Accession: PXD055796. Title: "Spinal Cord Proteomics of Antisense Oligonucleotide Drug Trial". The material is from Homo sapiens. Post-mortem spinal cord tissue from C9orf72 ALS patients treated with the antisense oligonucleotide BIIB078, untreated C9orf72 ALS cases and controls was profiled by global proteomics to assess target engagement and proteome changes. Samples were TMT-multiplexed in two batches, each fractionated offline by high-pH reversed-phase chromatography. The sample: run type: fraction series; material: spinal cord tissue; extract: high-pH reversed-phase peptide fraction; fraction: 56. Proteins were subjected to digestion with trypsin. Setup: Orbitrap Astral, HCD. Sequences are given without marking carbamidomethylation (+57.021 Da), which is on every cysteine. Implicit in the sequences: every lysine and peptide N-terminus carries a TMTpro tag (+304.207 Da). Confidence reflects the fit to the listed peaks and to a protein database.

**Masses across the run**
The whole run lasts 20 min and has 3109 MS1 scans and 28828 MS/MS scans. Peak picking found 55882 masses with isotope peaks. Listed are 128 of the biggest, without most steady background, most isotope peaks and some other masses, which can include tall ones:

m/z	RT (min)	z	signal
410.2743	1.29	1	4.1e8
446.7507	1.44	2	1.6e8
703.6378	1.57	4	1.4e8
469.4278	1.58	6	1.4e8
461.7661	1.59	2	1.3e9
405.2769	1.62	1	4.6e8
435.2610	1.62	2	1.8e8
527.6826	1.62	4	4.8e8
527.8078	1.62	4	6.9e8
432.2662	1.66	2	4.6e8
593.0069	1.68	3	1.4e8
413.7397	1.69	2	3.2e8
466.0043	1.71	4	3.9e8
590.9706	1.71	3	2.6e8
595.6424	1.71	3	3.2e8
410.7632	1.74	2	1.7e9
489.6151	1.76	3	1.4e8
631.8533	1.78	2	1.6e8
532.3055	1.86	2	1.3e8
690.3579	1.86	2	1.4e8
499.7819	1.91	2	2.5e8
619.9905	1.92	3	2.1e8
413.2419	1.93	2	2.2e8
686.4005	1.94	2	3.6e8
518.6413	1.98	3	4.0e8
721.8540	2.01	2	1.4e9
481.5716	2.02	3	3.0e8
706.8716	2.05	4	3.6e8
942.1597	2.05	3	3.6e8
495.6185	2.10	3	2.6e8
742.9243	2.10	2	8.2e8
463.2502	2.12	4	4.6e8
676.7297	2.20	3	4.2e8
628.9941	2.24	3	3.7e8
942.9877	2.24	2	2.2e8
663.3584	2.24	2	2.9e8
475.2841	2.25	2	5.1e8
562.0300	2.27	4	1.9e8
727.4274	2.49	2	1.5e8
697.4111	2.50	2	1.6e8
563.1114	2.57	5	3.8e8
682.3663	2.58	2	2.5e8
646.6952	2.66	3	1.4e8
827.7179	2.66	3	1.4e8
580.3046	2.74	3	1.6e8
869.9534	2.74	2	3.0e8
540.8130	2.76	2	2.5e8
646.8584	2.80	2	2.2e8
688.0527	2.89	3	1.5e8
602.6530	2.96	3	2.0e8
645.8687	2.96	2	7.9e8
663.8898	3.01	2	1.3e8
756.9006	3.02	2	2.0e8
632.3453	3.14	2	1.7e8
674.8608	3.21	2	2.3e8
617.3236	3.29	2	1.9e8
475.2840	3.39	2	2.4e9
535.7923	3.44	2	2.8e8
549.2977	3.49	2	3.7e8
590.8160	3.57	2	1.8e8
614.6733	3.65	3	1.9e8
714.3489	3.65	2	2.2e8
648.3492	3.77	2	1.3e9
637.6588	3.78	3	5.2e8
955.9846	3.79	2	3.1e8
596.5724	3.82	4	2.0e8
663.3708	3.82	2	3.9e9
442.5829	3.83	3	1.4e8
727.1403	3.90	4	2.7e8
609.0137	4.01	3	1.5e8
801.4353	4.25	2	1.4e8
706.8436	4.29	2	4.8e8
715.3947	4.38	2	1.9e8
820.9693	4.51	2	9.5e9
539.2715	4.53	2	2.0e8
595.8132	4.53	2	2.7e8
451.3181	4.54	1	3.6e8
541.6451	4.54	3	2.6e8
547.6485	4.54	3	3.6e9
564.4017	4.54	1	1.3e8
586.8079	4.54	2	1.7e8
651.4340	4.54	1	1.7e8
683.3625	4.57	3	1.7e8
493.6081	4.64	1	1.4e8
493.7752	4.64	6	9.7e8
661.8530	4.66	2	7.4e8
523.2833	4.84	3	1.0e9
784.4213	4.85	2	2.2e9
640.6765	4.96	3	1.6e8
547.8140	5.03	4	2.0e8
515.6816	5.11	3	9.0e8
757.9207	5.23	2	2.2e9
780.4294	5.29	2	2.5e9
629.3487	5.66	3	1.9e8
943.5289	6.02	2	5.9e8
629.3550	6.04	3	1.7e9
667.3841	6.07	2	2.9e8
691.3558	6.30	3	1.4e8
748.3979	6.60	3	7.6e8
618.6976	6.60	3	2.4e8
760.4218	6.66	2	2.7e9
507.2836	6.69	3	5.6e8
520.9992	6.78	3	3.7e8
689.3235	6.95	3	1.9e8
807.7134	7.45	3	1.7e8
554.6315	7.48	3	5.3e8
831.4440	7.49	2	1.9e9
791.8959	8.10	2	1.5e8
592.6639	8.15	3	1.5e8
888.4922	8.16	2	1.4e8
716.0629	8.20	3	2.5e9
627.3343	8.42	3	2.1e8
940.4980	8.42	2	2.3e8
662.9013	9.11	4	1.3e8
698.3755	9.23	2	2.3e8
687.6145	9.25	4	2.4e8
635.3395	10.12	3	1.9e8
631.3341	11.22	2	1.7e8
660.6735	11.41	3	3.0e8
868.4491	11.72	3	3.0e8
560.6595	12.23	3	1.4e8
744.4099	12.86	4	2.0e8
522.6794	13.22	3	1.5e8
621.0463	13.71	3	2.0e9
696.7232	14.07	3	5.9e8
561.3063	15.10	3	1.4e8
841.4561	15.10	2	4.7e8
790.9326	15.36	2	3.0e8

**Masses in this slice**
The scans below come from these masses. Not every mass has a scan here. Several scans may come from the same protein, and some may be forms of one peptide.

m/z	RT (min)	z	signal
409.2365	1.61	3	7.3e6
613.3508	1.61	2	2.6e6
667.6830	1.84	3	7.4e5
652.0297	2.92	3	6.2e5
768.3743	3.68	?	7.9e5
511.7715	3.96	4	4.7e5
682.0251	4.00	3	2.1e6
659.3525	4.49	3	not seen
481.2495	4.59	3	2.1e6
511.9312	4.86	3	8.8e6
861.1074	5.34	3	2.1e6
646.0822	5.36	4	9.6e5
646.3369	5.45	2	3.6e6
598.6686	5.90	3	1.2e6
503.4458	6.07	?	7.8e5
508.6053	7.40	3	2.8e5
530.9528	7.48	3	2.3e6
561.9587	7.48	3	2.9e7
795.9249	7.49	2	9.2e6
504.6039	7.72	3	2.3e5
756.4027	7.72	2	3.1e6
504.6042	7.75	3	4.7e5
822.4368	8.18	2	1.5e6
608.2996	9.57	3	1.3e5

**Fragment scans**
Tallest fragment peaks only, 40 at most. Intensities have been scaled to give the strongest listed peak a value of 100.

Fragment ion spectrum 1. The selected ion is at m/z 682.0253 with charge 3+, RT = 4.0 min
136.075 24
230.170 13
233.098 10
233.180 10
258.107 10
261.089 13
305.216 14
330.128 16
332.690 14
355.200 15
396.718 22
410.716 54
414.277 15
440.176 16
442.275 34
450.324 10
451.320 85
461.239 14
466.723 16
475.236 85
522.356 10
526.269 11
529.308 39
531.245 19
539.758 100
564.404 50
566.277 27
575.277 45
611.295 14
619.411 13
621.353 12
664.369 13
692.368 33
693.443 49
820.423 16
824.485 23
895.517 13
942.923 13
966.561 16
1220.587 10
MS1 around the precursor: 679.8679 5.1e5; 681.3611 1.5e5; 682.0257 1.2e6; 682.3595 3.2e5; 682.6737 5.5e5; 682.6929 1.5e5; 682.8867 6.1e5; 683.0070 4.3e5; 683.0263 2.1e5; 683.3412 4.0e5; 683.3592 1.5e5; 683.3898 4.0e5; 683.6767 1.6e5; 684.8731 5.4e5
Putative IDs: {"HSYQEEAAMELK": "high, 99%"}
Interpreted peaks: 451.320 = y1+ | 564.404 = y2+ | 693.443 = y3+ | 824.485 = y4+ | 895.517 = y5+ | 966.561 = y6+ | 442.275 = b1+ | 529.308 = b2+ | 692.368 = b3+ | 820.423 = b4+ | 410.716 = b4++ | 475.236 = b5++ | 539.758 = b6++ | 575.277 = b7++ | 1220.587 = b8+ | 466.723 = b5-NH3++ | 531.245 = b6-NH3++ | 566.277 = b7-H2O++ | 414.277 = a1+ | 664.369 = a3+ | 258.107 = int(QE) | 261.089 = int(ME) | 330.128 = int(EEA) | 136.075 = imm(Y) | 305.216 = whole tag

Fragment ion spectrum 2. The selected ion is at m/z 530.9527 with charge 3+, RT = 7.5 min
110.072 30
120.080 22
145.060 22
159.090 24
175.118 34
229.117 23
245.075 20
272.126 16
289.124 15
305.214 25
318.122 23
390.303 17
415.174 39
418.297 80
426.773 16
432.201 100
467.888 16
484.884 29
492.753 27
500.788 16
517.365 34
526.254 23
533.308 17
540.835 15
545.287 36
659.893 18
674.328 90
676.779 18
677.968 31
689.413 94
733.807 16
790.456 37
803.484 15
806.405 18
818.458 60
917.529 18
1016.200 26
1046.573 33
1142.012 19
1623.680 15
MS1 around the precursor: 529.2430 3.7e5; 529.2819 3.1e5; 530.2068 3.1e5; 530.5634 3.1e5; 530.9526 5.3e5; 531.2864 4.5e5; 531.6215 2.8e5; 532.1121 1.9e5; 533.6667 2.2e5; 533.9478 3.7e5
Putative IDs: {"LVGDEVELPCR": "high, 99%"}
Interpreted peaks: 175.118 = y1+ | 432.201 = y3+ | 545.287 = y4+ | 674.328 = y5+ | 418.297 = b1+ | 517.365 = b2+ | 689.413 = b4+ | 818.458 = b5+ | 917.529 = b6+ | 1046.573 = b7+ | 318.122 = y2-NH3+ | 415.174 = y3-NH3+ | 390.303 = a1+ | 790.456 = a5+ | 229.117 = int(EV) | 245.075 = int(DE) | 272.126 = int(VGD) | 305.214 = whole tag

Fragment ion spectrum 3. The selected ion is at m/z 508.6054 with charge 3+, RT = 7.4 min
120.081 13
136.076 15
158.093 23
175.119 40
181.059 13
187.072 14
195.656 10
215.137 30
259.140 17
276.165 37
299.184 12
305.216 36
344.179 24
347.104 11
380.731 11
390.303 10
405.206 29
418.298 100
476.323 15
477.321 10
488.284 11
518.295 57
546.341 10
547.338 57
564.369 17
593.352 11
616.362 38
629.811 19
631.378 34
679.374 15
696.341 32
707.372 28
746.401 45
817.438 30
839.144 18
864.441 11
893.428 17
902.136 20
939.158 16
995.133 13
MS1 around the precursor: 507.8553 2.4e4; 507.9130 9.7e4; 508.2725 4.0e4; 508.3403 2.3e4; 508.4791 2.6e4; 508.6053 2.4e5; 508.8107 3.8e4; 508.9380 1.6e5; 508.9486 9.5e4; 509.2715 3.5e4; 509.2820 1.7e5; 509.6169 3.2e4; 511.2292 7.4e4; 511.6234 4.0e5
Putative IDs: {"LECADLLETR": "high, 99%"}
Interpreted peaks: 175.119 = y1+ | 276.165 = y2+ | 405.206 = y3+ | 518.295 = y4+ | 631.378 = y5+ | 746.401 = y6+ | 817.438 = y7+ | 418.298 = b1+ | 547.338 = b2+ | 707.372 = b3+ | 893.428 = b5+ | 158.093 = y1-NH3+ | 259.140 = y2-NH3+ | 390.303 = a1+ | 679.374 = a3+ | 187.072 = int(AD) | 344.179 = int(LET) | 305.216 = whole tag

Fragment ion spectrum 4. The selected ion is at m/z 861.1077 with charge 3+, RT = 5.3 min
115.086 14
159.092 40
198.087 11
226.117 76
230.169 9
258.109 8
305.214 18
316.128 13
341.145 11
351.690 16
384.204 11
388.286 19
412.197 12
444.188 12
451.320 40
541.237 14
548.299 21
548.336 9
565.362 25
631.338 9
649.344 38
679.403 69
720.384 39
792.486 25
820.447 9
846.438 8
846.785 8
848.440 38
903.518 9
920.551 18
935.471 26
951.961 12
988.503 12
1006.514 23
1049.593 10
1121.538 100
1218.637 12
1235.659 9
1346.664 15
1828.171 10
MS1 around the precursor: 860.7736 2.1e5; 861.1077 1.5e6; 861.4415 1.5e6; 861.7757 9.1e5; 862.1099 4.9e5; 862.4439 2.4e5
Putative IDs: {"GGETAQSADPQWEQLNNK": "high, 99%"}
Interpreted peaks: 451.320 = y1+ | 565.362 = y2+ | 679.403 = y3+ | 792.486 = y4+ | 920.551 = y5+ | 1049.593 = y6+ | 1235.659 = y7+ | 548.299 = b3+ | 649.344 = b4+ | 720.384 = b5+ | 848.440 = b6+ | 935.471 = b7+ | 1006.514 = b8+ | 1121.538 = b9+ | 1346.664 = b11+ | 548.336 = y2-NH3+ | 903.518 = y5-NH3+ | 1218.637 = y7-NH3+ | 631.338 = b4-H2O+ | 988.503 = b8-H2O+ | 820.447 = a6+ | 226.117 = int(PQ) | 258.109 = int(EQ) | 316.128 = int(WE) | 341.145 = int(DPQ) | 412.197 = int(PQW) | 444.188 = int(QWE) | 541.237 = int(PQWE) | 159.092 = imm(W) | 305.214 = whole tag

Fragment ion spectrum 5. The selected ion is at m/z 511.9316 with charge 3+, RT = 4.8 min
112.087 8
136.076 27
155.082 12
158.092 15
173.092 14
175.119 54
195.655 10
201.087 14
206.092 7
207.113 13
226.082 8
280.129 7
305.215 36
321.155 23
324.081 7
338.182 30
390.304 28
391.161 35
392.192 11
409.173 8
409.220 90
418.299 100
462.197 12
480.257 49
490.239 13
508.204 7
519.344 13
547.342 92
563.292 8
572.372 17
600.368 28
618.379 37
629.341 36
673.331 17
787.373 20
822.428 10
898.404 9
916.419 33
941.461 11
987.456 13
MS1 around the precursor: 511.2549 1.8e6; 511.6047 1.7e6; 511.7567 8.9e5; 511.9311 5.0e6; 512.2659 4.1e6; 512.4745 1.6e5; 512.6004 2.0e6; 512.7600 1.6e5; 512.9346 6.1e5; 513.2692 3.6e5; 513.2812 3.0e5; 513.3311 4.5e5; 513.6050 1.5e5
Putative IDs: {"VVDEDPDERR": "fairly high, 90%"}
Interpreted peaks: 175.119 = y1+ | 787.373 = y6+ | 916.419 = y7+ | 618.379 = b3+ | 158.092 = y1-NH3+ | 898.404 = y7-H2O+ | 600.368 = b3-H2O+ | 112.087 = imm(R-NH3) | 305.215 = whole tag

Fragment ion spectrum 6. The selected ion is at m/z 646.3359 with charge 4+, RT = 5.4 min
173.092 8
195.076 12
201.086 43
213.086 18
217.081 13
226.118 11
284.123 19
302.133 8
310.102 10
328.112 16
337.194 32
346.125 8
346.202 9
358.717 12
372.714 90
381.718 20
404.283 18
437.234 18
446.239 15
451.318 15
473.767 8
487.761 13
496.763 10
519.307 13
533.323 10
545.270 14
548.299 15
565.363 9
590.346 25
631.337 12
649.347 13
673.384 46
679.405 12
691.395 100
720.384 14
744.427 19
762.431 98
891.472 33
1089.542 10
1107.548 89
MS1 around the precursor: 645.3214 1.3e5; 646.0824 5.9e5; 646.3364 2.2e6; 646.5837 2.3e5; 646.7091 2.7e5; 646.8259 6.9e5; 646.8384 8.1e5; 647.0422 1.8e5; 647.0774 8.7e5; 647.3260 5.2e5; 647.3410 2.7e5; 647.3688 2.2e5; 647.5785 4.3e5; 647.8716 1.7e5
Putative IDs: {"GGETAQSADPQWEQLNNK via the M+1 peak": "fairly high, 85%", "other": "very low, 15%"}
Interpreted peaks: 451.318 = y1+ | 565.363 = y2+ | 679.405 = y3+ | 548.299 = b3+ | 649.347 = b4+ | 720.384 = b5+ | 631.337 = b4-H2O+

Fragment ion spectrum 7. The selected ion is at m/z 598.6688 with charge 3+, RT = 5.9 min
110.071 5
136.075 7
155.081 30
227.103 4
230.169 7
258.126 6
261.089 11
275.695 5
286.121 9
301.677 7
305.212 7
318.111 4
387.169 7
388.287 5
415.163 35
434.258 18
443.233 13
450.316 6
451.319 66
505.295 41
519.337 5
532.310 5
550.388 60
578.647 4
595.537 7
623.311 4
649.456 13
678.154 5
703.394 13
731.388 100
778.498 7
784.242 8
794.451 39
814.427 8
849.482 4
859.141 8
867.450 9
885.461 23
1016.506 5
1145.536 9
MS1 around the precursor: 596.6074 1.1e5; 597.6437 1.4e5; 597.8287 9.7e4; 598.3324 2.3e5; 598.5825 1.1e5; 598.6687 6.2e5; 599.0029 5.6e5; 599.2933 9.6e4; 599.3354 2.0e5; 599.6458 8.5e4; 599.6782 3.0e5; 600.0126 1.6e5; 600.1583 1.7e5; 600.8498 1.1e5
Putative IDs: {"EAPEPGMEVVK": "high, 99%"}
Interpreted peaks: 451.319 = y1+ | 550.388 = y2+ | 275.695 = y2++ | 649.456 = y3+ | 778.498 = y4+ | 532.310 = y7++ | 434.258 = b1+ | 505.295 = b2+ | 731.388 = b4+ | 885.461 = b6+ | 1016.506 = b7+ | 1145.536 = b8+ | 867.450 = b6-H2O+ | 703.394 = a4+ | 155.081 = int(PG) | 227.103 = int(PE) | 261.089 = int(ME) | 286.121 = int(PGM) | 318.111 = int(GME) | 415.163 = int(EPGM) | 305.212 = whole tag

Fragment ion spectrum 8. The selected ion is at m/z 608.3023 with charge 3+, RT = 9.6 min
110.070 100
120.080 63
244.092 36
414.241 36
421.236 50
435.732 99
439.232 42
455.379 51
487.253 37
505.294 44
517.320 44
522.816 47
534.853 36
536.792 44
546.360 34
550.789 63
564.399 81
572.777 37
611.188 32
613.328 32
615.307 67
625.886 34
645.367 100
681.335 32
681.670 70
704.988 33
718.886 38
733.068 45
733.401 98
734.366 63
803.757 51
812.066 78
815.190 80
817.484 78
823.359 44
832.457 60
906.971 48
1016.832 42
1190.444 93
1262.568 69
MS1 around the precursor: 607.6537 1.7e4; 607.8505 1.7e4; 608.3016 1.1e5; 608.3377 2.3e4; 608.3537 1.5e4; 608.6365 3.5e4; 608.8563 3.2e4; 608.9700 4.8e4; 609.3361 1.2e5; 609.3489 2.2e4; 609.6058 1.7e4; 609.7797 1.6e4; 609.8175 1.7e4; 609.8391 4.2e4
Putative IDs: {"EALDHMVEYVAQN": "medium, 65%", "other": "very low, 35%"}
Interpreted peaks: 505.294 = b2+ | 733.401 = b4+ | 435.732 = b5++ | 550.789 = b7++ | 615.307 = b8++ | 244.092 = y2-NH3+ | 110.070 = imm(H)

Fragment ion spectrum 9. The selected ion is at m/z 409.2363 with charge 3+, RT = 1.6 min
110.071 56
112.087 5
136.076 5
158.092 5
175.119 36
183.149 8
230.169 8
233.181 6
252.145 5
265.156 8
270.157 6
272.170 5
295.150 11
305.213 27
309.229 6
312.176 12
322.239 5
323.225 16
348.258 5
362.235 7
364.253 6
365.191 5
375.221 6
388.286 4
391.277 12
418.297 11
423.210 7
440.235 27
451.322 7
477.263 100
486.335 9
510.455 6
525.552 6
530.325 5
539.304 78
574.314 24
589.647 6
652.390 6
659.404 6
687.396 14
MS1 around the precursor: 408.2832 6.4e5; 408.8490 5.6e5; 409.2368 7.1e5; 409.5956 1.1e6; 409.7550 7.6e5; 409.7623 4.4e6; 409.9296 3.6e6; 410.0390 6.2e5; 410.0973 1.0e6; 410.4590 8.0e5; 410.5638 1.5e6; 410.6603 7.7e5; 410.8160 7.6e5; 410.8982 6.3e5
Putative IDs: {"GDPIVQHR": "high, 99%"}
Interpreted peaks: 175.119 = y1+ | 312.176 = y2+ | 440.235 = y3+ | 539.304 = y4+ | 270.157 = y4++ | 652.390 = y5+ | 375.221 = y6++ | 362.235 = b1+ | 477.263 = b2+ | 574.314 = b3+ | 687.396 = b4+ | 158.092 = y1-NH3+ | 295.150 = y2-NH3+ | 423.210 = y3-NH3+ | 659.404 = a4+ | 365.191 = int(VQH) | 110.071 = imm(H) | 112.087 = imm(R-NH3) | 305.213 = whole tag

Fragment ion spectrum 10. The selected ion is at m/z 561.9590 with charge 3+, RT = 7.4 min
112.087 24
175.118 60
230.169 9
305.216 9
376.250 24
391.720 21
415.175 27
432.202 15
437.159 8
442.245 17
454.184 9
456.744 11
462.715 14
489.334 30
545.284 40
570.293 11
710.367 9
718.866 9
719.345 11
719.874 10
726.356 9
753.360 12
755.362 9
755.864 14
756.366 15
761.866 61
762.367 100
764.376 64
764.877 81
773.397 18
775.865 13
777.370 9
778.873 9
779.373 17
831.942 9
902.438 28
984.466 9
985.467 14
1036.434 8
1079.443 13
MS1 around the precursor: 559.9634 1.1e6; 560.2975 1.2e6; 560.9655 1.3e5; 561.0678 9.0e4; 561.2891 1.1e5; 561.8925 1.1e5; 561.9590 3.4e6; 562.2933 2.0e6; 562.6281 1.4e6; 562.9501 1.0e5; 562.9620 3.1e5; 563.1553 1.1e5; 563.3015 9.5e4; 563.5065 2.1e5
Against scan 2, this peptide measures about 93.02 Da heavier. The two peak together, so the shorter may have broken off the longer in the ion source. The peaks in common include that scan's y1+, y3+ and y4+.
Putative IDs: {"ALVGDEVELPCR with a sodium ion in place of a proton (+21.982 Da) (unlocalised)": "fairly high, 90%"}
Interpreted peaks: 175.118 = y1+ | 432.202 = y3+ | 545.284 = y4+ | 773.397 = y6+ | 902.438 = y7+ | 376.250 = b1+ | 489.334 = b2+ | 415.175 = y3-NH3+ | 756.366 = y6-NH3+ | 1079.443 = y9-NH3+ | 112.087 = imm(R-NH3) | 305.216 = whole tag

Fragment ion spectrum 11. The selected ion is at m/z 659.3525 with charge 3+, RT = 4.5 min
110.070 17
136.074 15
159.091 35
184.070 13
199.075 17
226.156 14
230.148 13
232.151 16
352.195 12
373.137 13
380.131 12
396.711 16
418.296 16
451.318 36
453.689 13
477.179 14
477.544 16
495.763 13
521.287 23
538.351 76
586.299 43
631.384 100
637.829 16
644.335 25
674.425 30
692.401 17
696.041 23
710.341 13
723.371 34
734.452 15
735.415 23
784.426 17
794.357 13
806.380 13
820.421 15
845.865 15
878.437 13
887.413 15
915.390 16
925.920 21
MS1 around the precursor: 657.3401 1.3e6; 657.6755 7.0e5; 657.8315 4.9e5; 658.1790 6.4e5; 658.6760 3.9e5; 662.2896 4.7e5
Putative IDs: {"VTETEDTQMVSK": "fairly high, 90%"}
Interpreted peaks: 451.318 = y1+ | 538.351 = y2+ | 735.415 = b4+

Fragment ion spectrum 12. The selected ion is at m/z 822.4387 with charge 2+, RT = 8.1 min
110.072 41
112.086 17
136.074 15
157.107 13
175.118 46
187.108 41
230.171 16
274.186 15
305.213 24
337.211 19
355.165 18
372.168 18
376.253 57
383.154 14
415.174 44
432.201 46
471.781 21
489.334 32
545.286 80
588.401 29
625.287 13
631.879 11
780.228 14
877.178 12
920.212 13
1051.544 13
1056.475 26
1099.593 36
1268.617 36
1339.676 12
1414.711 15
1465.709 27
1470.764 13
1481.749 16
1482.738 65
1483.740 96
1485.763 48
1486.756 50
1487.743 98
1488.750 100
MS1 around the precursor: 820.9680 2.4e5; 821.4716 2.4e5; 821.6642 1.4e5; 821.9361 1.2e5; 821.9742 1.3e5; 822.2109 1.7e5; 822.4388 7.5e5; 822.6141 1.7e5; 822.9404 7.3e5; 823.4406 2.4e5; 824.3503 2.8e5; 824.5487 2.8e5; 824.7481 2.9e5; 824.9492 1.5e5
Putative IDs: {"ALVGD(-h2o)EVELPCR": "very low, 35%", "ALVGDEVE(-h2o)LPCR": "very low, 25%", "ALVGDE(-h2o)VELPCR": "very low, 25%"}
The fragments leave the site open.
Interpreted peaks, assuming the first: 175.118 = y1+ | 432.201 = y3+ | 545.286 = y4+ | 1056.475 = y9+ | 1268.617 = y11+ | 376.253 = b1+ | 489.334 = b2+ | 588.401 = b3+ | 1099.593 = b8+ | 157.107 = y1-H2O+ | 415.174 = y3-NH3+ | 383.154 = int(VGD(-h2o)E) | 112.086 = imm(R-NH3) | 305.213 = whole tag

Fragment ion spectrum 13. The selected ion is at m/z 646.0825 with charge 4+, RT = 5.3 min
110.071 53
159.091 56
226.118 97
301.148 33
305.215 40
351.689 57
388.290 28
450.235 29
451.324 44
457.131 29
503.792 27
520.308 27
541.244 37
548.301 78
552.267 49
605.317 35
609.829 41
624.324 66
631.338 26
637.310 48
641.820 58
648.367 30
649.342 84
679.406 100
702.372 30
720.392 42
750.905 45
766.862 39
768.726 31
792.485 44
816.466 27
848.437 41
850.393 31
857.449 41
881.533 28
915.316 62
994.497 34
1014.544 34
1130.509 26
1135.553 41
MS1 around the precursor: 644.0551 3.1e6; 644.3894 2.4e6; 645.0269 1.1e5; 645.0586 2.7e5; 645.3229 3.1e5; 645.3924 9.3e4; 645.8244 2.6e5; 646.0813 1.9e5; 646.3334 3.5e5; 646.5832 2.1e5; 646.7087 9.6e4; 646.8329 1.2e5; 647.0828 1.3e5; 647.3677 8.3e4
The same neutral mass as scan 4, at another charge and at about the same time. The peaks in common include that scan's b3+, b4+, b5+, b6+, y1+, y3+ and y4+.
Putative IDs: {"GGETAQSADPQWEQLNNK": "fairly high, 90%"}
Interpreted peaks: 451.324 = y1+ | 679.406 = y3+ | 792.485 = y4+ | 548.301 = b3+ | 649.342 = b4+ | 720.392 = b5+ | 848.437 = b6+ | 609.829 = y7-NH3++ | 631.338 = b4-H2O+ | 702.372 = b5-H2O+ | 520.308 = a3+ | 641.820 = prec-NH3++++ | 301.148 = int(TAQ) | 541.244 = int(PQWE) | 159.091 = imm(W) | 305.215 = whole tag

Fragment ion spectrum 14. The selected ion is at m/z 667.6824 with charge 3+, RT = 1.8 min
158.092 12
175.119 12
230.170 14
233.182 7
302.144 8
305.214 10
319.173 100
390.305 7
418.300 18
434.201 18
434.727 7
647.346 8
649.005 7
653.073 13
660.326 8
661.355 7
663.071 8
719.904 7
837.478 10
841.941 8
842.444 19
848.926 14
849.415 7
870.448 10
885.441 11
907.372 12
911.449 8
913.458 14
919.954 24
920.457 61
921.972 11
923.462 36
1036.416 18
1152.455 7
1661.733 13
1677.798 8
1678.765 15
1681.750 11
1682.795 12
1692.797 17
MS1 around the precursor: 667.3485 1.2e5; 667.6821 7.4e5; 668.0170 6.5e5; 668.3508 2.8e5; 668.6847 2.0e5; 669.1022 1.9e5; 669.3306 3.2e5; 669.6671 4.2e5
Putative IDs: {"LKDEETNEDSGR": "high, 99%"}
Interpreted peaks: 175.119 = y1+ | 319.173 = y3+ | 434.201 = y4+ | 907.372 = y8+ | 1036.416 = y9+ | 418.300 = b1+ | 719.904 = b7++ | 841.941 = b9++ | 158.092 = y1-NH3+ | 302.144 = y3-NH3+ | 390.305 = a1+ | 305.214 = whole tag

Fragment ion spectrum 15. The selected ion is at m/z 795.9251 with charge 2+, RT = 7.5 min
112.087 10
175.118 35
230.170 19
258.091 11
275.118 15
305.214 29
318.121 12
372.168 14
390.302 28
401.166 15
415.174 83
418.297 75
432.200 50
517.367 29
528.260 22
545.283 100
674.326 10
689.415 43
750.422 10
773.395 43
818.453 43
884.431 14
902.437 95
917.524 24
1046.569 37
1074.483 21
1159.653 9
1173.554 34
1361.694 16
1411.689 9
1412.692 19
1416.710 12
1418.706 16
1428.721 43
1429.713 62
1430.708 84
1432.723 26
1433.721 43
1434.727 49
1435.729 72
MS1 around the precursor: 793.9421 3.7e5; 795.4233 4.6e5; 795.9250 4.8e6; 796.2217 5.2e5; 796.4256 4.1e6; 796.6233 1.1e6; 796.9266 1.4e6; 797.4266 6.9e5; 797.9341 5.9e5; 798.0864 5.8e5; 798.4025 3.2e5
Same neutral mass as scan 2, at another charge and at about the same time. Recurring here: scan 2's b4+, b5+, b6+, b7+, y1+, y3+, y4+ and y5+.
Putative IDs: {"LVGDEVELPCR": "high, 99%"}
Interpreted peaks: 175.118 = y1+ | 432.200 = y3+ | 545.283 = y4+ | 674.326 = y5+ | 773.395 = y6+ | 902.437 = y7+ | 1074.483 = y9+ | 1173.554 = y10+ | 418.297 = b1+ | 517.367 = b2+ | 689.415 = b4+ | 818.453 = b5+ | 917.524 = b6+ | 1046.569 = b7+ | 1159.653 = b8+ | 318.121 = y2-NH3+ | 415.174 = y3-NH3+ | 528.260 = y4-NH3+ | 884.431 = y7-H2O+ | 390.302 = a1+ | 258.091 = int(PC) | 401.166 = int(VGDE) | 112.087 = imm(R-NH3) | 305.214 = whole tag

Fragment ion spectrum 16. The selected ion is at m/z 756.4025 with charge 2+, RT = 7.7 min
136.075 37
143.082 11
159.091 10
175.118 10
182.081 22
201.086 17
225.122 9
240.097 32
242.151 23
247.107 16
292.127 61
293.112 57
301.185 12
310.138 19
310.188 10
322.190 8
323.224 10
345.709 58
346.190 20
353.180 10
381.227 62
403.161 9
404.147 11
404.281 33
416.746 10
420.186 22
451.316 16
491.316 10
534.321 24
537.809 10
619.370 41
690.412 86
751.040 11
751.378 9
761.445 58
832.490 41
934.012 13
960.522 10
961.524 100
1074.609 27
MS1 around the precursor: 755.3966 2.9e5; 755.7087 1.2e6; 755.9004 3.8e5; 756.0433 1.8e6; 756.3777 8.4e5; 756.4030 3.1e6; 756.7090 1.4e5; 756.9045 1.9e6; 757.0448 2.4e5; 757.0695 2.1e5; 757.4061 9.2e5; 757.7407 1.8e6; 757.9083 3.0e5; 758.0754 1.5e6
Putative IDs: {"VSQAAAELQQY": "high, 99%"}
Interpreted peaks: 182.081 = y1+ | 310.138 = y2+ | 404.281 = b1+ | 491.316 = b2+ | 619.370 = b3+ | 690.412 = b4+ | 761.445 = b5+ | 832.490 = b6+ | 961.524 = b7+ | 1074.609 = b8+ | 292.127 = y2-H2O+ | 293.112 = y2-NH3+ | 420.186 = y3-H2O+ | 143.082 = int(AA) | 201.086 = int(AE) | 242.151 = int(LQ) | 136.075 = imm(Y)

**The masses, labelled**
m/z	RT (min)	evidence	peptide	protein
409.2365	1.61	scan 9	GDPIVQHR	STAT3
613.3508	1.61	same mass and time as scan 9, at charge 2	GDPIVQHR	STAT3
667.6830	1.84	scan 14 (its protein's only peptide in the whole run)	LKDEETNEDSGR	ERBIN (rests on one peptide)
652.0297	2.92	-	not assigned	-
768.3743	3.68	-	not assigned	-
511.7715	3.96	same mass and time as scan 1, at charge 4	HSYQEEAAMELK	MOG
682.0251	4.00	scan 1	HSYQEEAAMELK	MOG
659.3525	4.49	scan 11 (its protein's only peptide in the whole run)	VTETEDTQMVSK	MTUS1 (rests on one peptide)
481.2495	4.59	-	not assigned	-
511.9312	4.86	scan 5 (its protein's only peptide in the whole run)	VVDEDPDERR	CREB5 (rests on one peptide)
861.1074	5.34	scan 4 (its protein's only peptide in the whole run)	GGETAQSADPQWEQLNNK	SERPIND1 (rests on one peptide)
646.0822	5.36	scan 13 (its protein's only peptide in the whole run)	GGETAQSADPQWEQLNNK	SERPIND1 (rests on one peptide)
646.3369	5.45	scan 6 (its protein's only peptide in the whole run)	GGETAQSADPQWEQLNNK via the M+1 peak	SERPIND1 (rests on one peptide)
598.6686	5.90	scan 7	EAPEPGMEVVK	PFAS
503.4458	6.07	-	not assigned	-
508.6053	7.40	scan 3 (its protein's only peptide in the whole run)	LECADLLETR	DARS2 (rests on one peptide)
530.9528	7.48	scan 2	LVGDEVELPCR	MOG
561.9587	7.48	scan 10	ALVGDEVELPCR + a sodium ion in place of a proton (+21.982 Da) (site open)	MOG
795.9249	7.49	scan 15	LVGDEVELPCR	MOG
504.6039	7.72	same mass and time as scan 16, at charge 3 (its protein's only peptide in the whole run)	VSQAAAELQQY	GNG10 (rests on one peptide)
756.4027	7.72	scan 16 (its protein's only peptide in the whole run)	VSQAAAELQQY	GNG10 (rests on one peptide)
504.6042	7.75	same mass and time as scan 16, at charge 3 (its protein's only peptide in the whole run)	VSQAAAELQQY	GNG10 (rests on one peptide)
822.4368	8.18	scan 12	ALVGD(-h2o)EVELPCR (site uncertain)	MOG
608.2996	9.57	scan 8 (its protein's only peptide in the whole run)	EALDHMVEYVAQN (uncertain)	PLIN3, if the peptide is right (rests on one peptide)

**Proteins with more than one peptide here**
- Scans 1, 2, 10, 12 and 15: 3 peptides of Myelin-oligodendrocyte glycoprotein (MOG, Q16653). These scans cover residues 43-54 and 132-143 of its 247 residues.